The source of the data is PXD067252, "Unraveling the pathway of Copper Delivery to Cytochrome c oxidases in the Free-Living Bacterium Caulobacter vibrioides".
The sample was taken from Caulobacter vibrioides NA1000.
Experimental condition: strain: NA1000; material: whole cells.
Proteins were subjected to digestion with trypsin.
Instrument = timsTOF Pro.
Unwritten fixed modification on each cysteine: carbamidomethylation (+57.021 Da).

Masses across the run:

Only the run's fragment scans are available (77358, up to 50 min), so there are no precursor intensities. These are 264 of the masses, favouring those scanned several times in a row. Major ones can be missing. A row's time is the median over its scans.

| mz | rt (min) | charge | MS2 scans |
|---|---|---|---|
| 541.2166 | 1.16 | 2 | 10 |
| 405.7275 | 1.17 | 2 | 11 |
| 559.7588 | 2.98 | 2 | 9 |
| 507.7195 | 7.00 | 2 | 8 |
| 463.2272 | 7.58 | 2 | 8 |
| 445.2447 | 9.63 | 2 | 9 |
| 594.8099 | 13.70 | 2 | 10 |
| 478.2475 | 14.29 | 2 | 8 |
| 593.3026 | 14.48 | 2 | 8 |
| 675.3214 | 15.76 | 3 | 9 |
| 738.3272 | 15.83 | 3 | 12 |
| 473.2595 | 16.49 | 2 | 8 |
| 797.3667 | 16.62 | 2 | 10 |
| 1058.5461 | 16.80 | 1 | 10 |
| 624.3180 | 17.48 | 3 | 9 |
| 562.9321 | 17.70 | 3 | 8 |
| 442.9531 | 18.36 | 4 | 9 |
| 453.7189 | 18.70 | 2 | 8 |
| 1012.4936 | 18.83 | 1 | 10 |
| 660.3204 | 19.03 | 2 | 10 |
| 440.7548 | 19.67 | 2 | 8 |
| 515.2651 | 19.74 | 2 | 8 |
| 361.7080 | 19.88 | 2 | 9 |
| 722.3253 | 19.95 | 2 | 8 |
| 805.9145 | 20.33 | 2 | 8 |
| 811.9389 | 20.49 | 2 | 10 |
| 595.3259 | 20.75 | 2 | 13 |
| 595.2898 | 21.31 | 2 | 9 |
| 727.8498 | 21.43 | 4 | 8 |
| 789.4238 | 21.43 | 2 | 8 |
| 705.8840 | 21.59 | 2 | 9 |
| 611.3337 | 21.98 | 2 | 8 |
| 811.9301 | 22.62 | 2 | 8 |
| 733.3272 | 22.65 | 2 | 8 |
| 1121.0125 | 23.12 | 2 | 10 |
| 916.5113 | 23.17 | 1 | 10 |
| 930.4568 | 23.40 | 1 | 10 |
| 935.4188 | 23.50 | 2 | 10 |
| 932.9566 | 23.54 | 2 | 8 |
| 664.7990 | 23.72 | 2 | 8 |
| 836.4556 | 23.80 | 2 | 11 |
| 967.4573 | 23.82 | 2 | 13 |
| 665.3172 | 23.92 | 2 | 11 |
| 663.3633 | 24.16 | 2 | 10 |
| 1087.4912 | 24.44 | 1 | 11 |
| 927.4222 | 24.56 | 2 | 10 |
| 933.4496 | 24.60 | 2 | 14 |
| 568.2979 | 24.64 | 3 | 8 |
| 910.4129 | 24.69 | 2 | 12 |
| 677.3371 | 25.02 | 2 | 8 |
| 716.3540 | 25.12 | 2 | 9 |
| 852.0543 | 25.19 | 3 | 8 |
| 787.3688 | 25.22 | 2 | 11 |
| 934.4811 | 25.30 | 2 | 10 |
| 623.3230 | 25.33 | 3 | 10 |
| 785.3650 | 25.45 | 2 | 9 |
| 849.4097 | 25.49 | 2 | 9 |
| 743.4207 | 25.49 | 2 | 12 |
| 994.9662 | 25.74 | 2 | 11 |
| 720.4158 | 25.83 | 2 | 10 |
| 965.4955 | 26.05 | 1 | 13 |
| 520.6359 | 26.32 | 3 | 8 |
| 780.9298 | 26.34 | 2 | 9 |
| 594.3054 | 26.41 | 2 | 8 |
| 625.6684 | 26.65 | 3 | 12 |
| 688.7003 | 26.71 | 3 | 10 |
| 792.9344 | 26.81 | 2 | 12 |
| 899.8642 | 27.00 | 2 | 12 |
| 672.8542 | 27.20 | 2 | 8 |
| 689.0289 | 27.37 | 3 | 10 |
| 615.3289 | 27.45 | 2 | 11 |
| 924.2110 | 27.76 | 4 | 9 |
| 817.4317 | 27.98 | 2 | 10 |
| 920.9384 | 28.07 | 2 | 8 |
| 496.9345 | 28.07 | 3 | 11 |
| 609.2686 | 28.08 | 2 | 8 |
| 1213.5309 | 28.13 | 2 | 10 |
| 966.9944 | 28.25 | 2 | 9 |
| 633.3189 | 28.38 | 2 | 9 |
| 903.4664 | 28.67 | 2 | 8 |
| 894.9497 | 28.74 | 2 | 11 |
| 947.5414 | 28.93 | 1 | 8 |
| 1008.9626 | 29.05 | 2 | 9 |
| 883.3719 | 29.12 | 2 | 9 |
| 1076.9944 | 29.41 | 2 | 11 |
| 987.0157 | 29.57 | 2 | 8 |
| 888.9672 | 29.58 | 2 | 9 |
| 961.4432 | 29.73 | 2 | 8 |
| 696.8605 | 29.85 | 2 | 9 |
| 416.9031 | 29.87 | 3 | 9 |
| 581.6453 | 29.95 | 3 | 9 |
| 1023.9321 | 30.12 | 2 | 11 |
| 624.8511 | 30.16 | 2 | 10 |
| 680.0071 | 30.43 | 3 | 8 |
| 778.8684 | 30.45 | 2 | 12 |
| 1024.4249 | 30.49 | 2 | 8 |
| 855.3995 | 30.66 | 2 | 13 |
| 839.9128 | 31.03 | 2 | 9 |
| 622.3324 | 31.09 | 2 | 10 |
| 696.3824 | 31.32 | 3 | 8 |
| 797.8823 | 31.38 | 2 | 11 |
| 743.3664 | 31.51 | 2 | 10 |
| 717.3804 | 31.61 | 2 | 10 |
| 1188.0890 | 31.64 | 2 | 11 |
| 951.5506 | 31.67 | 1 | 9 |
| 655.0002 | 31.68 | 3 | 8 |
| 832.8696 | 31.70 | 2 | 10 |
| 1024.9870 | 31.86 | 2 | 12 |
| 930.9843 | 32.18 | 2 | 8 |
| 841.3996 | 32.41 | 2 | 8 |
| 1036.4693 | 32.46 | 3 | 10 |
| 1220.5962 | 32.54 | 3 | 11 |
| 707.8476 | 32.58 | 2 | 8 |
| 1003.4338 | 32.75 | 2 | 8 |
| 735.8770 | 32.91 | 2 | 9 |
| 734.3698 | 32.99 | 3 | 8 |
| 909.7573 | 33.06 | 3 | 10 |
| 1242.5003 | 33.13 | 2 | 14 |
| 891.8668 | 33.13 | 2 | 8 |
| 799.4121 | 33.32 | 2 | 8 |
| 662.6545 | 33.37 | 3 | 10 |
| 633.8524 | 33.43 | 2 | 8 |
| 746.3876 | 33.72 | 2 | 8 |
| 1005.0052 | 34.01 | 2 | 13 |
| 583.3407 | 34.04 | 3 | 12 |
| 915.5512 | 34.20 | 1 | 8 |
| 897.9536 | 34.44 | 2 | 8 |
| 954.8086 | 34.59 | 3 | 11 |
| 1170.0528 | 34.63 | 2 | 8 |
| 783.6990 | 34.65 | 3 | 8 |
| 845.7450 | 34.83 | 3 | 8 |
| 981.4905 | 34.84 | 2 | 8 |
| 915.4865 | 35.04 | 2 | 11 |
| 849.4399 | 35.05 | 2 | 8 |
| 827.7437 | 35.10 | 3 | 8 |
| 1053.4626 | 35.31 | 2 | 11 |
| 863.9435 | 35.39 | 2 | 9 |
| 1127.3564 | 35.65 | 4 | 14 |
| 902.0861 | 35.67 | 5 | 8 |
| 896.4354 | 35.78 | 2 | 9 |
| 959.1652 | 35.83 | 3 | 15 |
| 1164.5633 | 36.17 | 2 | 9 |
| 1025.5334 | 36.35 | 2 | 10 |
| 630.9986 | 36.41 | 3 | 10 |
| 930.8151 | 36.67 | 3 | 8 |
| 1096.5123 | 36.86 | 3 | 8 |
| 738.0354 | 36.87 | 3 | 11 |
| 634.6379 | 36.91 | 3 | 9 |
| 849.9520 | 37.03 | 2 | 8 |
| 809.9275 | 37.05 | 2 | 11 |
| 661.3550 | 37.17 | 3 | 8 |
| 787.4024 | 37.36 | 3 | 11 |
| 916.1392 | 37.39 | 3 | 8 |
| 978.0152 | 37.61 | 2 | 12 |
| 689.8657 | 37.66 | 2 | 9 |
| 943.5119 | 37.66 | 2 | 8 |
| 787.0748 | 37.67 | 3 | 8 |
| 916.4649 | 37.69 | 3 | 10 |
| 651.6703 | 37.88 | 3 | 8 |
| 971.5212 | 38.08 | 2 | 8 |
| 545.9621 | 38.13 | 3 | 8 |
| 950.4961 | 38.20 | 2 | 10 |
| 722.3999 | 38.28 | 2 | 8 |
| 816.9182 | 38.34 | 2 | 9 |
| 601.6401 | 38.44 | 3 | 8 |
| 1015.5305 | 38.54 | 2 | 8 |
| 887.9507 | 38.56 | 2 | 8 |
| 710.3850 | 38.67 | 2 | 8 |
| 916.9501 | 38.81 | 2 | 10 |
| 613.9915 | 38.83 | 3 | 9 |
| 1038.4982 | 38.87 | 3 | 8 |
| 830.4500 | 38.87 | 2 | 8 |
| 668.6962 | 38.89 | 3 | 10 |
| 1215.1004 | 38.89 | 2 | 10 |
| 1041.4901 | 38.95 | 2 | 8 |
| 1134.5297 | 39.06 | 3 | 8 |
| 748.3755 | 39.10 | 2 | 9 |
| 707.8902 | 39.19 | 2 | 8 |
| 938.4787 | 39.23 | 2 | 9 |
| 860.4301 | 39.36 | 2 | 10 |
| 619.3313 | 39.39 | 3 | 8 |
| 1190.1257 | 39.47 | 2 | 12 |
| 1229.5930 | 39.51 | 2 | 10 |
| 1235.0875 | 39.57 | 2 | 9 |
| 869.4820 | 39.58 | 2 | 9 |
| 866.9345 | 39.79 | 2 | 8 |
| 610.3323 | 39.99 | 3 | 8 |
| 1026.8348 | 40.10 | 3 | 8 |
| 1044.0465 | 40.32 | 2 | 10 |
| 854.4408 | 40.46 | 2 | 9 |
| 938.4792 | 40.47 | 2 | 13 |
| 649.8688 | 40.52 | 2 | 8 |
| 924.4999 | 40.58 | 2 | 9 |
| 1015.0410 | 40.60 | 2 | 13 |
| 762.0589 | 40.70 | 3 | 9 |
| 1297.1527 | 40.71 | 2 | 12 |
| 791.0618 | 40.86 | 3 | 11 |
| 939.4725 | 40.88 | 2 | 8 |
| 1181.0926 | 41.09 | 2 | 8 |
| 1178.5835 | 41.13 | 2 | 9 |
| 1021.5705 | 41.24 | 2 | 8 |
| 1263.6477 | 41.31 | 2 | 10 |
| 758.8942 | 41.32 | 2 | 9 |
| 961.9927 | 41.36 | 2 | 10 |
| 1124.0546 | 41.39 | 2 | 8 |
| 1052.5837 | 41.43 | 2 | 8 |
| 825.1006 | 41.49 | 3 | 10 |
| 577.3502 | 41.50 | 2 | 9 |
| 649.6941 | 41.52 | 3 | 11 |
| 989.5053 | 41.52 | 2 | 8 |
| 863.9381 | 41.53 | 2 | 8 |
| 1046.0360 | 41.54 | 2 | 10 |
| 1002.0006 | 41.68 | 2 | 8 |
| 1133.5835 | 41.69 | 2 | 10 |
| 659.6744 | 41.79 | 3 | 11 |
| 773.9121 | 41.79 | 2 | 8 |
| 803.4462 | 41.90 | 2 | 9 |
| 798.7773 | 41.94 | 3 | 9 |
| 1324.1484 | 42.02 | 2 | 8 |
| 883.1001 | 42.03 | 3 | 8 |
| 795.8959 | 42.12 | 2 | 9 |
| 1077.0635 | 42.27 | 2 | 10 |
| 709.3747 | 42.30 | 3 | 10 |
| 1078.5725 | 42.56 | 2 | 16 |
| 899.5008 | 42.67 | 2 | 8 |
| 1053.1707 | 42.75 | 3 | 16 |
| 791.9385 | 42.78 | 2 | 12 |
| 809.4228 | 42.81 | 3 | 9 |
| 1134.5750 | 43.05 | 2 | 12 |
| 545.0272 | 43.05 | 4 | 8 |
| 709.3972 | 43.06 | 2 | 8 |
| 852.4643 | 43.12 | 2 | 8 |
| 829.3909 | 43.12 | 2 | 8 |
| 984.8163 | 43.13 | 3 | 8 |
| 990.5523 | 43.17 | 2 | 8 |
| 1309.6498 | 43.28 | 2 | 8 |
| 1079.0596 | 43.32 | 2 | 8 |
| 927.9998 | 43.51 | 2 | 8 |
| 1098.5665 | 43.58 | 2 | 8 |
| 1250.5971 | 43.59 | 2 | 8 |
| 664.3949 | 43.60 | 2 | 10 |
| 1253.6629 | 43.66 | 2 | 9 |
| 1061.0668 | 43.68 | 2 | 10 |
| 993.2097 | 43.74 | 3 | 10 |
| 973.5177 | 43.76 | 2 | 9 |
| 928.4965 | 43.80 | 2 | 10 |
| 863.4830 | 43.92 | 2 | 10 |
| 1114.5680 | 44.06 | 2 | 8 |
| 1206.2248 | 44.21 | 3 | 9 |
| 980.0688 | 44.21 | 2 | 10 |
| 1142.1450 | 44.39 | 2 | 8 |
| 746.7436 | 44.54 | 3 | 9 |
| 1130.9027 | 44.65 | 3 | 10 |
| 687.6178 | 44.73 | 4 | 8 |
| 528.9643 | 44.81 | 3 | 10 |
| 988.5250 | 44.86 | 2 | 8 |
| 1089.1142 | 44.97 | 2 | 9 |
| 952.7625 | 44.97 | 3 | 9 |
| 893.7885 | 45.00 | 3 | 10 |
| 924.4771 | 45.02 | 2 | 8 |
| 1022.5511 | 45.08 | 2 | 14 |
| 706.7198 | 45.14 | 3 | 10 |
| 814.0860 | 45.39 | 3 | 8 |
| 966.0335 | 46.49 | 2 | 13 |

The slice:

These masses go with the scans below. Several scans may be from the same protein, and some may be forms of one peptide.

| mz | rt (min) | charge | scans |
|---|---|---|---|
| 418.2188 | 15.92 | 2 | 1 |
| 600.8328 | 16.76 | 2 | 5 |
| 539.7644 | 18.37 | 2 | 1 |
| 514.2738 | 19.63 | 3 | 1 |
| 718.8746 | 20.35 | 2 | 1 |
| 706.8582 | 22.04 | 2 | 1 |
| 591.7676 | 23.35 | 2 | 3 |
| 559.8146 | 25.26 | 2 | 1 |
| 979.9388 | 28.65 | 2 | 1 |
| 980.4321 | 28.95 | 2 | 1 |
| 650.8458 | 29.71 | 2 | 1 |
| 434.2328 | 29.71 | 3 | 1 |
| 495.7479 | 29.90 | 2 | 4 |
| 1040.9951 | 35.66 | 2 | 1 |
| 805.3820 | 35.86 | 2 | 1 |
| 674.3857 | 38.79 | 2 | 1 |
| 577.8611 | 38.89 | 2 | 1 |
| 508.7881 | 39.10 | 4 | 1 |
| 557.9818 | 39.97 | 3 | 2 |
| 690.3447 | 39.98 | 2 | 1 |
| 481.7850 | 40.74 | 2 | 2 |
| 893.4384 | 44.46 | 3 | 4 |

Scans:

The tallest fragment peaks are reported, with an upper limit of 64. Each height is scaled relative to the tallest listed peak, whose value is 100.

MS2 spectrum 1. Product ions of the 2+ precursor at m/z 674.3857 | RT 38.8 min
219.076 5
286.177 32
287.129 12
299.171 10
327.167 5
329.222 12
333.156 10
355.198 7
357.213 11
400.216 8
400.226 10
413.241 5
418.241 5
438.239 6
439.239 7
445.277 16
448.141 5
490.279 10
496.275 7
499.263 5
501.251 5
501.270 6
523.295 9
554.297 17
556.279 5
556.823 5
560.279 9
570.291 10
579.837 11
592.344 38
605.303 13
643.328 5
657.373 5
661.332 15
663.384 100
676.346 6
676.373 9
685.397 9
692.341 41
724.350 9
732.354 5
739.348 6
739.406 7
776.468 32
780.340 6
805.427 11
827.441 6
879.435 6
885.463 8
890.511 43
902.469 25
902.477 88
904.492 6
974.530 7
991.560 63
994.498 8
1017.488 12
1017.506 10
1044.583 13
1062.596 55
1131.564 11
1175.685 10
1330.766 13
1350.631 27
Candidate sequences:
1. TALATNIAFNIAK (99%)
Fragment annotation:
286.177: b3
299.171: internal-NIA
329.222: a4
333.156: internal-AFN
357.213: b4
445.277: y4
496.275: y9++
523.295: y10-NH3++
554.297: b6-H2O
579.837: y11-NH3++
592.344: y5
663.384: y6
685.397: b7
739.406: b8-NH3
776.468: y7
890.511: y8
974.530: y9-NH3
991.560: y9
1044.583: y10-H2O
1062.596: y10
1175.685: y11
Likely interfering peptide: SMNDPLSDMIAR/2 at m/z 675.31, with y4 490.279, y6 692.341, y7 805.427, y8 902.477, y9 1017.506

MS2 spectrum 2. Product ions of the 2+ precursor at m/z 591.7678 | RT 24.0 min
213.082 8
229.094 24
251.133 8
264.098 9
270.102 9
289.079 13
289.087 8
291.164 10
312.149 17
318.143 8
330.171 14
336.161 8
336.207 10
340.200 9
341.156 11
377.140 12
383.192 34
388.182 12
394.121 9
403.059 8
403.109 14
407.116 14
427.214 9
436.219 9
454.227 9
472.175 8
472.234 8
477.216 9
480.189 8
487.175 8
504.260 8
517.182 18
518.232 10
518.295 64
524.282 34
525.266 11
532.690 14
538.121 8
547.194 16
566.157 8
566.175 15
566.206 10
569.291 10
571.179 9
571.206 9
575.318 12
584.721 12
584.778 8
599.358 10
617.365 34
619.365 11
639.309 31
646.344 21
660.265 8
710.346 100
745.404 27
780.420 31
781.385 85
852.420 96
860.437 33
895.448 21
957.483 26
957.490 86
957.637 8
Candidate sequences:
1. DGDDYVLNGSK (99%)
Fragment annotation:
251.133: y5-NH3++
291.164: y3
388.182: y4-NH3
403.109: b4
518.295: y5
566.175: b5
599.358: y6-H2O
617.365: y6
780.420: y7
895.448: y8

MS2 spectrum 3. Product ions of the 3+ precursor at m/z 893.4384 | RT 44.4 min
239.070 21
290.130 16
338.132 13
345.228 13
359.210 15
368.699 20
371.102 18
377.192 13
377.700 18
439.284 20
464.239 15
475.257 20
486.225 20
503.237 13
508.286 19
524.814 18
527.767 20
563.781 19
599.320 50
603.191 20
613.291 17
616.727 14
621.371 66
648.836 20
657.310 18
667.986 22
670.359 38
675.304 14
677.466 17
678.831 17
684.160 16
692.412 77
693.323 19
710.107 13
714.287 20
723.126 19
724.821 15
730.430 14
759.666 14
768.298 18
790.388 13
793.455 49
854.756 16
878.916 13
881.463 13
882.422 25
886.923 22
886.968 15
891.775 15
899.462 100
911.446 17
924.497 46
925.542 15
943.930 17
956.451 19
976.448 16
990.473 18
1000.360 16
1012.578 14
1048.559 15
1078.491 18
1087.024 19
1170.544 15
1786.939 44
Candidate sequences:
1. ERAELATQPEEELEEMTAIYVAR (90%)
Fragment annotation:
345.228: y3
377.192: b7-H2O++
486.225: b4
508.286: y4
599.320: b5
621.371: y5
670.359: b6
692.412: y6
793.455: y7
881.463: b8-H2O
882.422: b8-NH3
899.462: b8
924.497: y8

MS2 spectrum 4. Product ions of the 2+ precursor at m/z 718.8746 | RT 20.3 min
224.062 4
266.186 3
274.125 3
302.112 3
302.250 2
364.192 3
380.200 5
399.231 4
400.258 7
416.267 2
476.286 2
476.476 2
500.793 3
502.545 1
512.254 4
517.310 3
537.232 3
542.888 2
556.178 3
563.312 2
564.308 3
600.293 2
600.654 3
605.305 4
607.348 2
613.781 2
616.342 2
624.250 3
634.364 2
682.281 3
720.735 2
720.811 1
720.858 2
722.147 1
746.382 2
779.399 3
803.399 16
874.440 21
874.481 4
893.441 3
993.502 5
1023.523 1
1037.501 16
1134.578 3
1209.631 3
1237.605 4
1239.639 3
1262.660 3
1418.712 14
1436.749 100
Candidate sequences:
1. KASIYAGSNEIQR (99%)
Fragment annotation:
399.231: y3-NH3
400.258: b4
416.267: y3
563.312: b5
616.342: b6-H2O
634.364: b6
746.382: y6
803.399: y7
874.440: y8
1037.501: y9
1134.578: b11
1237.605: y11
1262.660: b12
1436.749: parent

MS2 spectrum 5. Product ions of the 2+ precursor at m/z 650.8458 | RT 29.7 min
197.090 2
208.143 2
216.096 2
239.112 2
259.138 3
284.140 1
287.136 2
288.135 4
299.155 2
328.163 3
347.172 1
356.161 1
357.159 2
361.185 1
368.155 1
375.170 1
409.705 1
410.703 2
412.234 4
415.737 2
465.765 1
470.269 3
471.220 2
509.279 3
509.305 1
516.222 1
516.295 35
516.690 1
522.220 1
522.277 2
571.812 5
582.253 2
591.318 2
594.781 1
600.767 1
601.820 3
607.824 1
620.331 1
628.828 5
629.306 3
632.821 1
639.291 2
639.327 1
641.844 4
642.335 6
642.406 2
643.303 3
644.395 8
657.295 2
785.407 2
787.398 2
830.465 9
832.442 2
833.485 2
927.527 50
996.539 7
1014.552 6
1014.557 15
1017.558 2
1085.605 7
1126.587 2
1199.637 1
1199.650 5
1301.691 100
Candidate sequences:
1. TGGASPWKPMLR (99%)
Fragment annotation:
216.096: b3
259.138: a4
284.140: internal-PW
287.136: b4
356.161: b5-H2O
412.234: internal-PWK
415.737: y6++
471.220: b6
516.295: y4
571.812: y10++
591.318: y11-H2O++
629.306: a7
639.291: b7-H2O
641.844: parent-H2O++
642.335: parent-NH3++
644.395: y5
657.295: b7
785.407: b8
830.465: y6
927.527: y7
996.539: y8-H2O
1014.557: y8
1085.605: y9
1126.587: b11
1199.637: y11

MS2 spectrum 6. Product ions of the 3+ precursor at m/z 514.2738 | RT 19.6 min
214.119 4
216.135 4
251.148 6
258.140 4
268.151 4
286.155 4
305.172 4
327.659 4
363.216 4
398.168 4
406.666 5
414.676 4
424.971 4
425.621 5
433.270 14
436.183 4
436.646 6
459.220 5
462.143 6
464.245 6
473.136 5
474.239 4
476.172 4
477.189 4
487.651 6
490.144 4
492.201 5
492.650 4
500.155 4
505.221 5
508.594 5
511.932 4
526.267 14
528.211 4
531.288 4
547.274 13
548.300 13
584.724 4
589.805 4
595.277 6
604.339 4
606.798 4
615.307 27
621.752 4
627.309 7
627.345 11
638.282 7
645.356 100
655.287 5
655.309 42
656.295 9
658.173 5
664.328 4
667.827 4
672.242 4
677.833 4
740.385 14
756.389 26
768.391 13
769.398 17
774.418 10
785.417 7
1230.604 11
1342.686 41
Candidate sequences:
1. KYAYEIQPDGTKK (99%)
Fragment annotation:
398.168: internal-YAY
508.594: parent-NH3+++
526.267: b4
548.300: y5
589.805: y10++
627.309: a5
627.345: y6-H2O
638.282: b5-NH3
645.356: y6
655.309: b5
756.389: y7-NH3
768.391: b6

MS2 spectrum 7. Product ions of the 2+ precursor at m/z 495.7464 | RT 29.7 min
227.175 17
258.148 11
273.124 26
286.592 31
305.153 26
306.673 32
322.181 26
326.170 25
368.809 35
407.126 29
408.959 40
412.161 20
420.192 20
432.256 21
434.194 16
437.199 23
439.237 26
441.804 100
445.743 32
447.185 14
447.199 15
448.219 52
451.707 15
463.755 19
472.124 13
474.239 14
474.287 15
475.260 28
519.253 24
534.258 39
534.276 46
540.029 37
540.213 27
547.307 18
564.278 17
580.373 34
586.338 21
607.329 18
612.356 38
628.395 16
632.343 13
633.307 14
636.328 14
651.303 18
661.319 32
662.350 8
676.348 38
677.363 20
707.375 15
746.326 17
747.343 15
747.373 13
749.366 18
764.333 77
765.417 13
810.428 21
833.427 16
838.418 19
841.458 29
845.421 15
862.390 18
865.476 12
Candidate sequences:
1. LIDDPDFR (90%)
Fragment annotation:
227.175: b2
322.181: y2
420.192: y3-NH3
534.258: y4
651.303: b6-H2O
764.333: y6

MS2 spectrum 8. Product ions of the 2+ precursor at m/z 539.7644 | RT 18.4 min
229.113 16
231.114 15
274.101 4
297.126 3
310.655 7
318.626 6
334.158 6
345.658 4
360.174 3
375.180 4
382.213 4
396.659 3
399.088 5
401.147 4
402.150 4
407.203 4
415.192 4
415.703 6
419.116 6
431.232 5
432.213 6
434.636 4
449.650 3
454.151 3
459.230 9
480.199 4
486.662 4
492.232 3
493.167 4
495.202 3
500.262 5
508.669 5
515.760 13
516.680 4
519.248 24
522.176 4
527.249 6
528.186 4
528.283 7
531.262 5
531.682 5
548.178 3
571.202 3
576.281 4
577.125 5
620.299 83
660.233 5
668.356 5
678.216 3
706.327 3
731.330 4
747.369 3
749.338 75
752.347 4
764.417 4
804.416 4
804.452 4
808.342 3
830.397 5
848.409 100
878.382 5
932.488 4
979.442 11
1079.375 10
Candidate sequences:
1. VMVETSGAER (99%)
Fragment annotation:
231.114: b2
310.655: y6++
375.180: y7++
415.192: y4-NH3
415.703: y8-H2O++
431.232: a4
432.213: y4
459.230: b4
519.248: y5
620.299: y6
731.330: y7-H2O
749.338: y7
830.397: y8-H2O
848.409: y8
979.442: y9

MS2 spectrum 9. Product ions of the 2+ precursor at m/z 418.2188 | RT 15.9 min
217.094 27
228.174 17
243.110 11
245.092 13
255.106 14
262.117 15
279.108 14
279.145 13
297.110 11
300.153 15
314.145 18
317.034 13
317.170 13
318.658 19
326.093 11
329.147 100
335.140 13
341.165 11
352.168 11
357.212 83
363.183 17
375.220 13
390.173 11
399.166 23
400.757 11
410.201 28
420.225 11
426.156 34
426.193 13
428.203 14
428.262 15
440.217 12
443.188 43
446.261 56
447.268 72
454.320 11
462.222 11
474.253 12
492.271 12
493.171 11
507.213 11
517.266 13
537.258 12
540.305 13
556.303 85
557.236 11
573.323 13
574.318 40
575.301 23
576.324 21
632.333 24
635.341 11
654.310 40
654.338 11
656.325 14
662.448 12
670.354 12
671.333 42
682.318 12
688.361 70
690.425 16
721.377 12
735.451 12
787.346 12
Candidate sequences:
1. FNQAEVK (98%)
Fragment annotation:
245.092: b2-NH3
262.117: b2
279.145: y5-NH3++
300.153: internal-AEV
314.145: internal-NQA
329.147: internal-QAE
357.212: y3-H2O
375.220: y3
390.173: b3
443.188: internal-NQAE
446.261: y4
556.303: y5-H2O
574.318: y5
670.354: y6-H2O
671.333: y6-NH3
688.361: y6

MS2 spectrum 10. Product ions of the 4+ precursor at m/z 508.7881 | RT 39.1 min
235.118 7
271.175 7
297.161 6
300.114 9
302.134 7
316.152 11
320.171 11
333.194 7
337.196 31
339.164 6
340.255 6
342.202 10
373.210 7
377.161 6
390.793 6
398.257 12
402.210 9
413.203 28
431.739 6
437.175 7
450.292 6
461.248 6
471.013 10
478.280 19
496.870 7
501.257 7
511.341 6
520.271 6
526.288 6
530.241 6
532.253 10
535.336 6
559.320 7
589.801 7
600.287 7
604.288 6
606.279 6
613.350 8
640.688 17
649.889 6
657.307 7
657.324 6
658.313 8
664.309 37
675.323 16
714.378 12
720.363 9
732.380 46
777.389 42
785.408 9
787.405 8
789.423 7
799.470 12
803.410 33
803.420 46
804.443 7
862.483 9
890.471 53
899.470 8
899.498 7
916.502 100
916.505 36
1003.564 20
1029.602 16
Candidate sequences:
1. IGGLHPSDLIILAGRPSMGK (90%)
Fragment annotation:
235.118: internal-HP
316.152: internal-SDL
342.202: internal-DLI
402.210: y8++
413.203: internal-PSDL
437.175: internal-HPSD
478.280: b5
501.257: y5-H2O
526.288: internal-PSDLI
714.378: y7-H2O
732.380: y7
777.389: b8
785.408: y8-H2O
803.420: y8
862.483: a9
890.471: b9
899.470: y9-NH3
916.502: y9
1003.564: b10
1029.602: y10

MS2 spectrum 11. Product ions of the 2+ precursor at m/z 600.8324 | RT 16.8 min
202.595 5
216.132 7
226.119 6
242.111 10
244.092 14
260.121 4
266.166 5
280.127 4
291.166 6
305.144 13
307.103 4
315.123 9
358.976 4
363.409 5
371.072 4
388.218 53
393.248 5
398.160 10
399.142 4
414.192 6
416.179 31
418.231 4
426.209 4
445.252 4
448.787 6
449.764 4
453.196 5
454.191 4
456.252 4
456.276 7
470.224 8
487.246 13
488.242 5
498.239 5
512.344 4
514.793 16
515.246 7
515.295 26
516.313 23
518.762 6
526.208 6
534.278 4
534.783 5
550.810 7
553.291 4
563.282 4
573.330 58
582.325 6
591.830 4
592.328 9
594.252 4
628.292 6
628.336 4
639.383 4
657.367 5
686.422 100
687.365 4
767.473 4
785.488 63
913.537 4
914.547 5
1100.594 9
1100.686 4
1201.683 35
Candidate sequences:
1. TADQVLGKPGSK (99%)
Fragment annotation:
216.132: y2-H2O
242.111: internal-PGS
244.092: internal-DQ
260.121: a3
291.166: y3
388.218: y4
393.248: y8++
398.160: b4-H2O
416.179: b4
514.793: y10++
515.246: b5
516.313: y5
573.330: y6
591.830: parent-H2O++
592.328: parent-NH3++
628.336: b6
686.422: y7
767.473: y8-H2O
785.488: y8
913.537: y9

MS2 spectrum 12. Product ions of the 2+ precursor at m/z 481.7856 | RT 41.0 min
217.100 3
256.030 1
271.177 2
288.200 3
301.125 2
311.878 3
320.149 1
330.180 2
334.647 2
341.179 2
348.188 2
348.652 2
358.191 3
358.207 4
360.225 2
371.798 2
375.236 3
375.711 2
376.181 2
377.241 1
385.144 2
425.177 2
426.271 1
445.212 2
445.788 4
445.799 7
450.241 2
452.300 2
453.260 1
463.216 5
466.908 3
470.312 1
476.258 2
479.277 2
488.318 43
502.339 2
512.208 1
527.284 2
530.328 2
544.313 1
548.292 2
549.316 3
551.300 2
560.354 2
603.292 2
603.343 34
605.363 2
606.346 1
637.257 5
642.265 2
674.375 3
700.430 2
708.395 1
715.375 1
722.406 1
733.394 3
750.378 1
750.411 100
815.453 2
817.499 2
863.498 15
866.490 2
Candidate sequences:
1. VIFDLSLR (99%)
Fragment annotation:
271.177: y2-NH3
288.200: y2
358.207: y3-NH3
360.225: b3
375.236: y3
375.711: y6++
463.216: internal-FDLS
470.312: y4-H2O
488.318: y4
603.343: y5
733.394: y6-NH3
750.411: y6
863.498: y7

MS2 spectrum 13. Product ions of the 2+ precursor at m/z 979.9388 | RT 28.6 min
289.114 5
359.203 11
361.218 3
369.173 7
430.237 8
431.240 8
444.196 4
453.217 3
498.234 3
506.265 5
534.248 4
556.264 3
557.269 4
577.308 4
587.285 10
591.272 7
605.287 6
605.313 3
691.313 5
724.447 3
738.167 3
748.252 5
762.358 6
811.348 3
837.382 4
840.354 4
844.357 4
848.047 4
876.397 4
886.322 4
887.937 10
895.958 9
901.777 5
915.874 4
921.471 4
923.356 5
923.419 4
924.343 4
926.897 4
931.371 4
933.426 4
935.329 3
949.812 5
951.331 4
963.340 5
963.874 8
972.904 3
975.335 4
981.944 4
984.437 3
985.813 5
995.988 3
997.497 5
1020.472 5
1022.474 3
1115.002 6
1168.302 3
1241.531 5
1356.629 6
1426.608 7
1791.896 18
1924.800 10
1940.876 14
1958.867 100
Candidate sequences:
1. EGVTFANGYSGNATCAPSR (99%)
Fragment annotation:
359.203: y3
369.173: b4-H2O
430.237: y4
534.248: b5
587.285: b6-H2O
605.287: b6
691.313: y6
762.358: y7
837.382: y16++
876.397: y8
933.426: y9
1020.472: y10
1958.867: parent

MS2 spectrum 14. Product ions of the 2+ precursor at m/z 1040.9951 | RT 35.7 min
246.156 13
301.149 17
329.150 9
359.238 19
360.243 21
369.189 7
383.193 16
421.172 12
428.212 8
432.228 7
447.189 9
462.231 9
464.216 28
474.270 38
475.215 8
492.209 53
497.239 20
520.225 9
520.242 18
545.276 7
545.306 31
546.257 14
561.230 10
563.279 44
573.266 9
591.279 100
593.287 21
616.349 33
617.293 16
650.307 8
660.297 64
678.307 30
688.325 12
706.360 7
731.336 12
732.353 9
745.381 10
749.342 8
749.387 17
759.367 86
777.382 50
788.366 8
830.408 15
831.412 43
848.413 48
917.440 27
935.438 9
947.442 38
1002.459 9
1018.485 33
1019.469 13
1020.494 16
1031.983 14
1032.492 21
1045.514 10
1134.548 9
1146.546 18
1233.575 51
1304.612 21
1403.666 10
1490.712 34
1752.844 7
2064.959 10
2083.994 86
Candidate sequences:
1. AAGEYVSVASQADSEAADLAR (99%)
Fragment annotation:
246.156: y2
301.149: a4
329.150: b4
359.238: y3
421.172: internal-AGEY
464.216: a5
474.270: y4
492.209: b5
545.306: y5
573.266: b6-H2O
591.279: b6
616.349: y6
617.293: y12++
660.297: b7-H2O
678.307: b7
745.381: y7
749.387: a8
759.367: b8-H2O
777.382: b8
830.408: b9-H2O
848.413: b9
917.440: b10-H2O
935.438: b10
947.442: y9
1018.485: y10
1031.983: parent-H2O++
1032.492: parent-NH3++
1045.514: b11-H2O
1134.548: b12
1146.546: y11
1233.575: y12
1304.612: y13
1403.666: y14
1490.712: y15
1752.844: y17

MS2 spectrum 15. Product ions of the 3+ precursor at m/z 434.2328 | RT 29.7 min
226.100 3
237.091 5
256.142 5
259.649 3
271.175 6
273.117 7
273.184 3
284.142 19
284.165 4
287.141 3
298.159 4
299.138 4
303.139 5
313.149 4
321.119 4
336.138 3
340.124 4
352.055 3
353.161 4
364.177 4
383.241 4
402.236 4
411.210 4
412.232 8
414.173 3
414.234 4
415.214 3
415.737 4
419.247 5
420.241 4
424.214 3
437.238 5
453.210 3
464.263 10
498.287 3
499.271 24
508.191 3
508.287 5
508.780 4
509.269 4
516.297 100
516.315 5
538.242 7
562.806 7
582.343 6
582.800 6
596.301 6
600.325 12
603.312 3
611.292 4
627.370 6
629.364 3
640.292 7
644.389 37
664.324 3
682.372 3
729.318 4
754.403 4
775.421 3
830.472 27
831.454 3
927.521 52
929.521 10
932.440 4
The same neutral mass as scan 5, in a different charge state and at about the same time. Shared peaks include that scan's y4, y5, y6, y6++ and y7.
Candidate sequences:
1. TGGASPWKPMLR (99%)
Fragment annotation:
271.175: y2-NH3
273.117: internal-GGAS
313.149: internal-GASP
412.232: internal-PWK
415.737: y6++
419.247: y3
453.210: b6-H2O
464.263: y7++
498.287: y4-H2O
499.271: y4-NH3
516.297: y4
562.806: y10-H2O++
600.325: y11++
627.370: y5-NH3
644.389: y5
830.472: y6
927.521: y7

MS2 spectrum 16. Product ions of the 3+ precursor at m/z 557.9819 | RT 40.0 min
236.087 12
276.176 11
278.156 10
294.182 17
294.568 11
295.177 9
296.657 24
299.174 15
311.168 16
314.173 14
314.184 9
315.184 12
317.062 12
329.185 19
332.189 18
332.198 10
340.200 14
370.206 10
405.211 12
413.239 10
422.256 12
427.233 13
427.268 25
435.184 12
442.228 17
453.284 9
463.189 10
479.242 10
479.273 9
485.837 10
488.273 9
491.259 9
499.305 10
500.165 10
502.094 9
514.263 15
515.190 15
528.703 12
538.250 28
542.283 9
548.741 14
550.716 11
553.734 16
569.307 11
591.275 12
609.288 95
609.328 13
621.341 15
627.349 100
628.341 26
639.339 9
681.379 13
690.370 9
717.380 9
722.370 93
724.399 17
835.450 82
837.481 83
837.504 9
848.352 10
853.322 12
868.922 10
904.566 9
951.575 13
Candidate sequences:
1. KGQLAEPILLADEFK (99%)
Fragment annotation:
294.182: y2
299.174: internal-GQL
314.173: b6++
314.184: b3
370.206: internal-GQLA
405.211: y3-H2O
413.239: internal-LLAD
427.268: b4
442.228: internal-QLAE
538.250: y4
591.275: y5-H2O
609.288: y5
609.328: b6-H2O
627.349: b6
722.370: y6
724.399: b7
835.450: y7
837.481: b8

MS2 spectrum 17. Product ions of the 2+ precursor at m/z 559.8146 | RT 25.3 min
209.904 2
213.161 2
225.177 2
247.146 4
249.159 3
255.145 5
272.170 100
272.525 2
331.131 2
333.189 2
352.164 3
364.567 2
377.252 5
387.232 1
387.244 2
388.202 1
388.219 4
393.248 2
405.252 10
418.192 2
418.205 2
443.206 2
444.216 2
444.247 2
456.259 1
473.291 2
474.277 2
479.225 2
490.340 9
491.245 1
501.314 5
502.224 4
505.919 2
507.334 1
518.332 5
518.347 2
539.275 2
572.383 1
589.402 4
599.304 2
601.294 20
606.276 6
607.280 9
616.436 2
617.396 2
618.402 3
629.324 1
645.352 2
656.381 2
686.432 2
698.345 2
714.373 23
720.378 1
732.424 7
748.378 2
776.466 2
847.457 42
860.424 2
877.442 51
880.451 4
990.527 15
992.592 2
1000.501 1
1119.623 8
Candidate sequences:
1. KIYIVDDPR (99%)
Fragment annotation:
213.161: internal-IV
255.145: y2-NH3
272.170: y2
377.252: a3
387.244: b3-H2O
388.219: b3-NH3
405.252: b3
490.340: a4
491.245: internal-YIVD
501.314: b4-NH3
502.224: y4
518.332: b4
589.402: a5
601.294: y5
617.396: b5
714.373: y6
732.424: b6
847.457: b7
860.424: y7-NH3
877.442: y7
990.527: y8

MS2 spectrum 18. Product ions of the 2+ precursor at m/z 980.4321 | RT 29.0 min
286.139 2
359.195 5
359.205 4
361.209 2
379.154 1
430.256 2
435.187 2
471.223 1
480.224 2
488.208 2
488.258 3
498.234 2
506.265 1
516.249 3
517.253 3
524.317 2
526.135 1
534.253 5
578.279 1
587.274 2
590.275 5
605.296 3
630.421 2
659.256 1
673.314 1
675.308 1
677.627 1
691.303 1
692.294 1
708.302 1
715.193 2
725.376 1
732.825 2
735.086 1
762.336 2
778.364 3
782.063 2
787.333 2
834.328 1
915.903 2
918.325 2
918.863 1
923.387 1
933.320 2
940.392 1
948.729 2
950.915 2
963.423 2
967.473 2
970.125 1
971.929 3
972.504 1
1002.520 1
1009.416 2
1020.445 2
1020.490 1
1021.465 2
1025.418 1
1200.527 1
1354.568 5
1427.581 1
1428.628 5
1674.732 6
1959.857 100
Relative to scan 13, this peptide measures about 0.99 Da heavier. Recurring here: scan 13's b5, b6 and y3.
Candidate sequences:
1. EGVTFAN(deam)GYSGNATCAPSR (80%)
Fragment annotation:
286.139: b3
359.205: y3
516.249: b5-H2O
534.253: b5
587.274: b6-H2O
590.275: y5
605.296: b6
673.314: y6-H2O
787.333: y15++
915.903: y18++
923.387: b9-NH3
940.392: b9
971.929: parent-NH3++
1009.416: b10-H2O
1020.445: y10
1674.732: y16

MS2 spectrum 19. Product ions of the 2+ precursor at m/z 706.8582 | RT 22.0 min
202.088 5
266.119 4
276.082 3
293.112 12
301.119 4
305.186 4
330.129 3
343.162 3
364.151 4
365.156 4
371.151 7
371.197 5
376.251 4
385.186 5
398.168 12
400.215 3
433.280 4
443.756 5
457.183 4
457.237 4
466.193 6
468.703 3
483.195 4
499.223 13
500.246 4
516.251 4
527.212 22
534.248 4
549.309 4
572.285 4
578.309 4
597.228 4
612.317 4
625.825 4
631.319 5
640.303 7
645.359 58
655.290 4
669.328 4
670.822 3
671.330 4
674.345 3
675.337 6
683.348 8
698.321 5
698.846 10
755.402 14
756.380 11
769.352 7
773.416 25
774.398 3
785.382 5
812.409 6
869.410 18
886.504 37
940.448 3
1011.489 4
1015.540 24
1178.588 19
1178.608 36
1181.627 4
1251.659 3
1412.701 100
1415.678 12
Compared with scan 6, this peptide measures about 128.10 Da lighter. Shared peaks include scan 6's y6. Shifted by that mass: scan 6's b4 to 398.168 (b3 here), b5 to 527.212 (b4 here), b6 to 640.303 (b5 here).
Candidate sequences:
1. YAYEIQPDGTKK (99%)
Fragment annotation:
293.112: internal-YE
364.151: internal-AYE
376.251: y3
398.168: b3
433.280: y4
443.756: y8++
499.223: a4
527.212: b4
640.303: b5
645.359: y6
755.402: y7-H2O
756.380: y7-NH3
773.416: y7
886.504: y8
1015.540: y9
1178.608: y10
1412.701: parent

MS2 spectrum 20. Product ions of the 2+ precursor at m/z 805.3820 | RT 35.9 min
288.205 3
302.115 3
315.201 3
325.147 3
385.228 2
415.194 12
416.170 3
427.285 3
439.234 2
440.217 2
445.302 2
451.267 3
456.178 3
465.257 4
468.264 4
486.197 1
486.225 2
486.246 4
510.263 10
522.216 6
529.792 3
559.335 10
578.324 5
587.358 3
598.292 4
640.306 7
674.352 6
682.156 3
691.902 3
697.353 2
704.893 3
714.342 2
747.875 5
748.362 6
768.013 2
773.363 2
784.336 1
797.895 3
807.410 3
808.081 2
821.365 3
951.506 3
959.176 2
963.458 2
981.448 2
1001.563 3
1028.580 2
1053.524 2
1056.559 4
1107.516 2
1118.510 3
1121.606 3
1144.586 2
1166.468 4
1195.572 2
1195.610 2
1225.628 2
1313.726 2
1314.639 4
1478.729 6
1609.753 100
Candidate sequences:
1. DWIATAYDDDLRR (99%)
Fragment annotation:
302.115: b2
415.194: b3
427.285: y3-NH3
559.335: y4
598.292: y10++
640.306: b6-H2O
674.352: y5
747.875: y12++
1107.516: y9-NH3
1166.468: b10
1195.572: y10

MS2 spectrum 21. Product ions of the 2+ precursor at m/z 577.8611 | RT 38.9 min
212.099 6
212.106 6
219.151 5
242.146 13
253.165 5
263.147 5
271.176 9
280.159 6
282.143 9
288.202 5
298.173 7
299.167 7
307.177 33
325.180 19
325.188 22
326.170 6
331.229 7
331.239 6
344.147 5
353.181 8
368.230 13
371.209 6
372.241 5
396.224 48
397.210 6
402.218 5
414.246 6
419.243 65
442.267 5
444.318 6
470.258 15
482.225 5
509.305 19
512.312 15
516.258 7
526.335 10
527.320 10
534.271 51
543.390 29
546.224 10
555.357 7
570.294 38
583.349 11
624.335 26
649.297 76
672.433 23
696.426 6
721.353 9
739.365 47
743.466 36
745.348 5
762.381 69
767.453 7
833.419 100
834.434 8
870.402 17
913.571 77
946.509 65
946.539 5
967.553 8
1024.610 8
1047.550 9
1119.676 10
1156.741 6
Candidate sequences:
1. LQGLAEVIIAK (99%)
Fragment annotation:
242.146: b2
271.176: a3
282.143: b3-NH3
299.167: b3
331.239: y3
372.241: y7++
444.318: y4
512.312: y10-H2O++
543.390: y5
672.433: y6
743.466: y7
913.571: y9
1024.610: y10-NH3

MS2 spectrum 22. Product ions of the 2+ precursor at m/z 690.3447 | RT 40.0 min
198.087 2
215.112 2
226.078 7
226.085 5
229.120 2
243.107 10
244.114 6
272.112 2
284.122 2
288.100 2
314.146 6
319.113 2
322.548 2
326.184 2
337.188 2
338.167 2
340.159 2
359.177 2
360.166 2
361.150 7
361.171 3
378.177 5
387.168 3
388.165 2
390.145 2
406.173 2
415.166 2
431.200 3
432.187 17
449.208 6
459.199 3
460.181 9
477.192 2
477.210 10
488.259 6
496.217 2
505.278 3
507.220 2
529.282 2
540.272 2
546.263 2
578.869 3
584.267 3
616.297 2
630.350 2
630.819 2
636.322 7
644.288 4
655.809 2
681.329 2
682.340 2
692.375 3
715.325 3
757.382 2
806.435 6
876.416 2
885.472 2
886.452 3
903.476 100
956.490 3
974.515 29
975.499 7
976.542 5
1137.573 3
Candidate sequences:
1. GNAYAPGLMNMLK (99%)
Fragment annotation:
215.112: a3
226.085: b3-NH3
243.107: b3
359.177: internal-LMN
378.177: a4
388.165: b4-H2O
406.173: b4
459.199: b5-H2O
460.181: b5-NH3
477.210: b5
488.259: y4-NH3
505.278: y4
636.322: y5
644.288: internal-PGLMNM
681.329: parent-H2O++
806.435: y7
886.452: y8-NH3
903.476: y8
974.515: y9
1137.573: y10

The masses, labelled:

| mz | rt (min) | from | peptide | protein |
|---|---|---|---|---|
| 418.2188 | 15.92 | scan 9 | FNQAEVK | Arylsulfatase family protein (A0A0H3C7G1) |
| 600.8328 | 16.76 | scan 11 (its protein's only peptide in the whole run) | TADQVLGKPGSK | Tat pathway signal protein (A0A0H3C433) (rests on one peptide) |
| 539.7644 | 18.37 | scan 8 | VMVETSGAER | dgrA |
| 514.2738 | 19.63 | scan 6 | KYAYEIQPDGTKK | Replicative DNA helicase (A0A0H3C7A8) |
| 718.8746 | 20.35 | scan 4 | KASIYAGSNEIQR | Acyl-CoA dehydrogenase (A0A0H3C9U5) |
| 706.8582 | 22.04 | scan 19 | YAYEIQPDGTKK | Replicative DNA helicase (A0A0H3C7A8) |
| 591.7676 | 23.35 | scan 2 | DGDDYVLNGSK | Acyl-CoA dehydrogenase (A0A0H3C9U5) |
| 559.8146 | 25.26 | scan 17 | KIYIVDDPR | dgrA |
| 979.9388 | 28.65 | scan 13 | EGVTFANGYSGNATCAPSR | Arylsulfatase family protein (A0A0H3C7G1) |
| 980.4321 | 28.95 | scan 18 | EGVTFAN(deam)GYSGNATCAPSR (uncertain) | Arylsulfatase family protein (A0A0H3C7G1), if the peptide is right |
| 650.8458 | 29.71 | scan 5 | TGGASPWKPMLR | Nodulin-21 / CCC1-related protein (A0A0H3C5H0) |
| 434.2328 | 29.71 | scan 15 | TGGASPWKPMLR | Nodulin-21 / CCC1-related protein (A0A0H3C5H0) |
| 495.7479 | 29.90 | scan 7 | LIDDPDFR | Acyl-CoA dehydrogenase (A0A0H3C9U5) |
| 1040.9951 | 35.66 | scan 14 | AAGEYVSVASQADSEAADLAR | Nodulin-21 / CCC1-related protein (A0A0H3C5H0) |
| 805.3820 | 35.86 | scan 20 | DWIATAYDDDLRR | Acyl-CoA dehydrogenase (A0A0H3C9U5) |
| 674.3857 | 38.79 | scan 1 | TALATNIAFNIAK | Replicative DNA helicase (A0A0H3C7A8) |
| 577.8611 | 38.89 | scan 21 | LQGLAEVIIAK | Replicative DNA helicase (A0A0H3C7A8) |
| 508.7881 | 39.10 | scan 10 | IGGLHPSDLIILAGRPSMGK | Replicative DNA helicase (A0A0H3C7A8) |
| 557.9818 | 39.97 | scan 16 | KGQLAEPILLADEFK | Replicative DNA helicase (A0A0H3C7A8) |
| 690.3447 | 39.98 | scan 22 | GNAYAPGLMNMLK | Acyl-CoA dehydrogenase (A0A0H3C9U5) |
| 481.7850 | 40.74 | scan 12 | VIFDLSLR | Replicative DNA helicase (A0A0H3C7A8) |
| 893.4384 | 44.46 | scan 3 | ERAELATQPEEELEEMTAIYVAR | Nodulin-21 / CCC1-related protein (A0A0H3C5H0) |

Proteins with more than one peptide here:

- Scans 1, 6, 10, 12, 16, 19 and 21: 7 peptides of Replicative DNA helicase (CCNA_01737, A0A0H3C7A8). These scans cover residues 75-89, 122-129, 215-260 and 458-468 of its 507 residues.
- Scans 2, 4, 7, 20 and 22: 5 peptides of Acyl-CoA dehydrogenase (CCNA_02215, A0A0H3C9U5). These scans cover residues 18-30, 149-159, 252-264, 281-288 and 381-393 of its 403 residues.
- Scans 3, 5, 14 and 15: 3 peptides of Nodulin-21 / CCC1-related protein (CCNA_00754, A0A0H3C5H0). These scans cover residues 66-109 and 199-210 of its 233 residues.
- Scans 8 and 17: 2 peptides of Diguanylate receptor protein dgrA (dgrA, A0A0H3C8I1). These scans cover residues 2-11 and 22-30 of its 118 residues.
- Scans 9 and 13: 2 peptides of Arylsulfatase family protein (CCNA_01230, A0A0H3C7G1). These scans cover residues 101-119 and 159-165 of its 551 residues. Scan 18 may belong here too.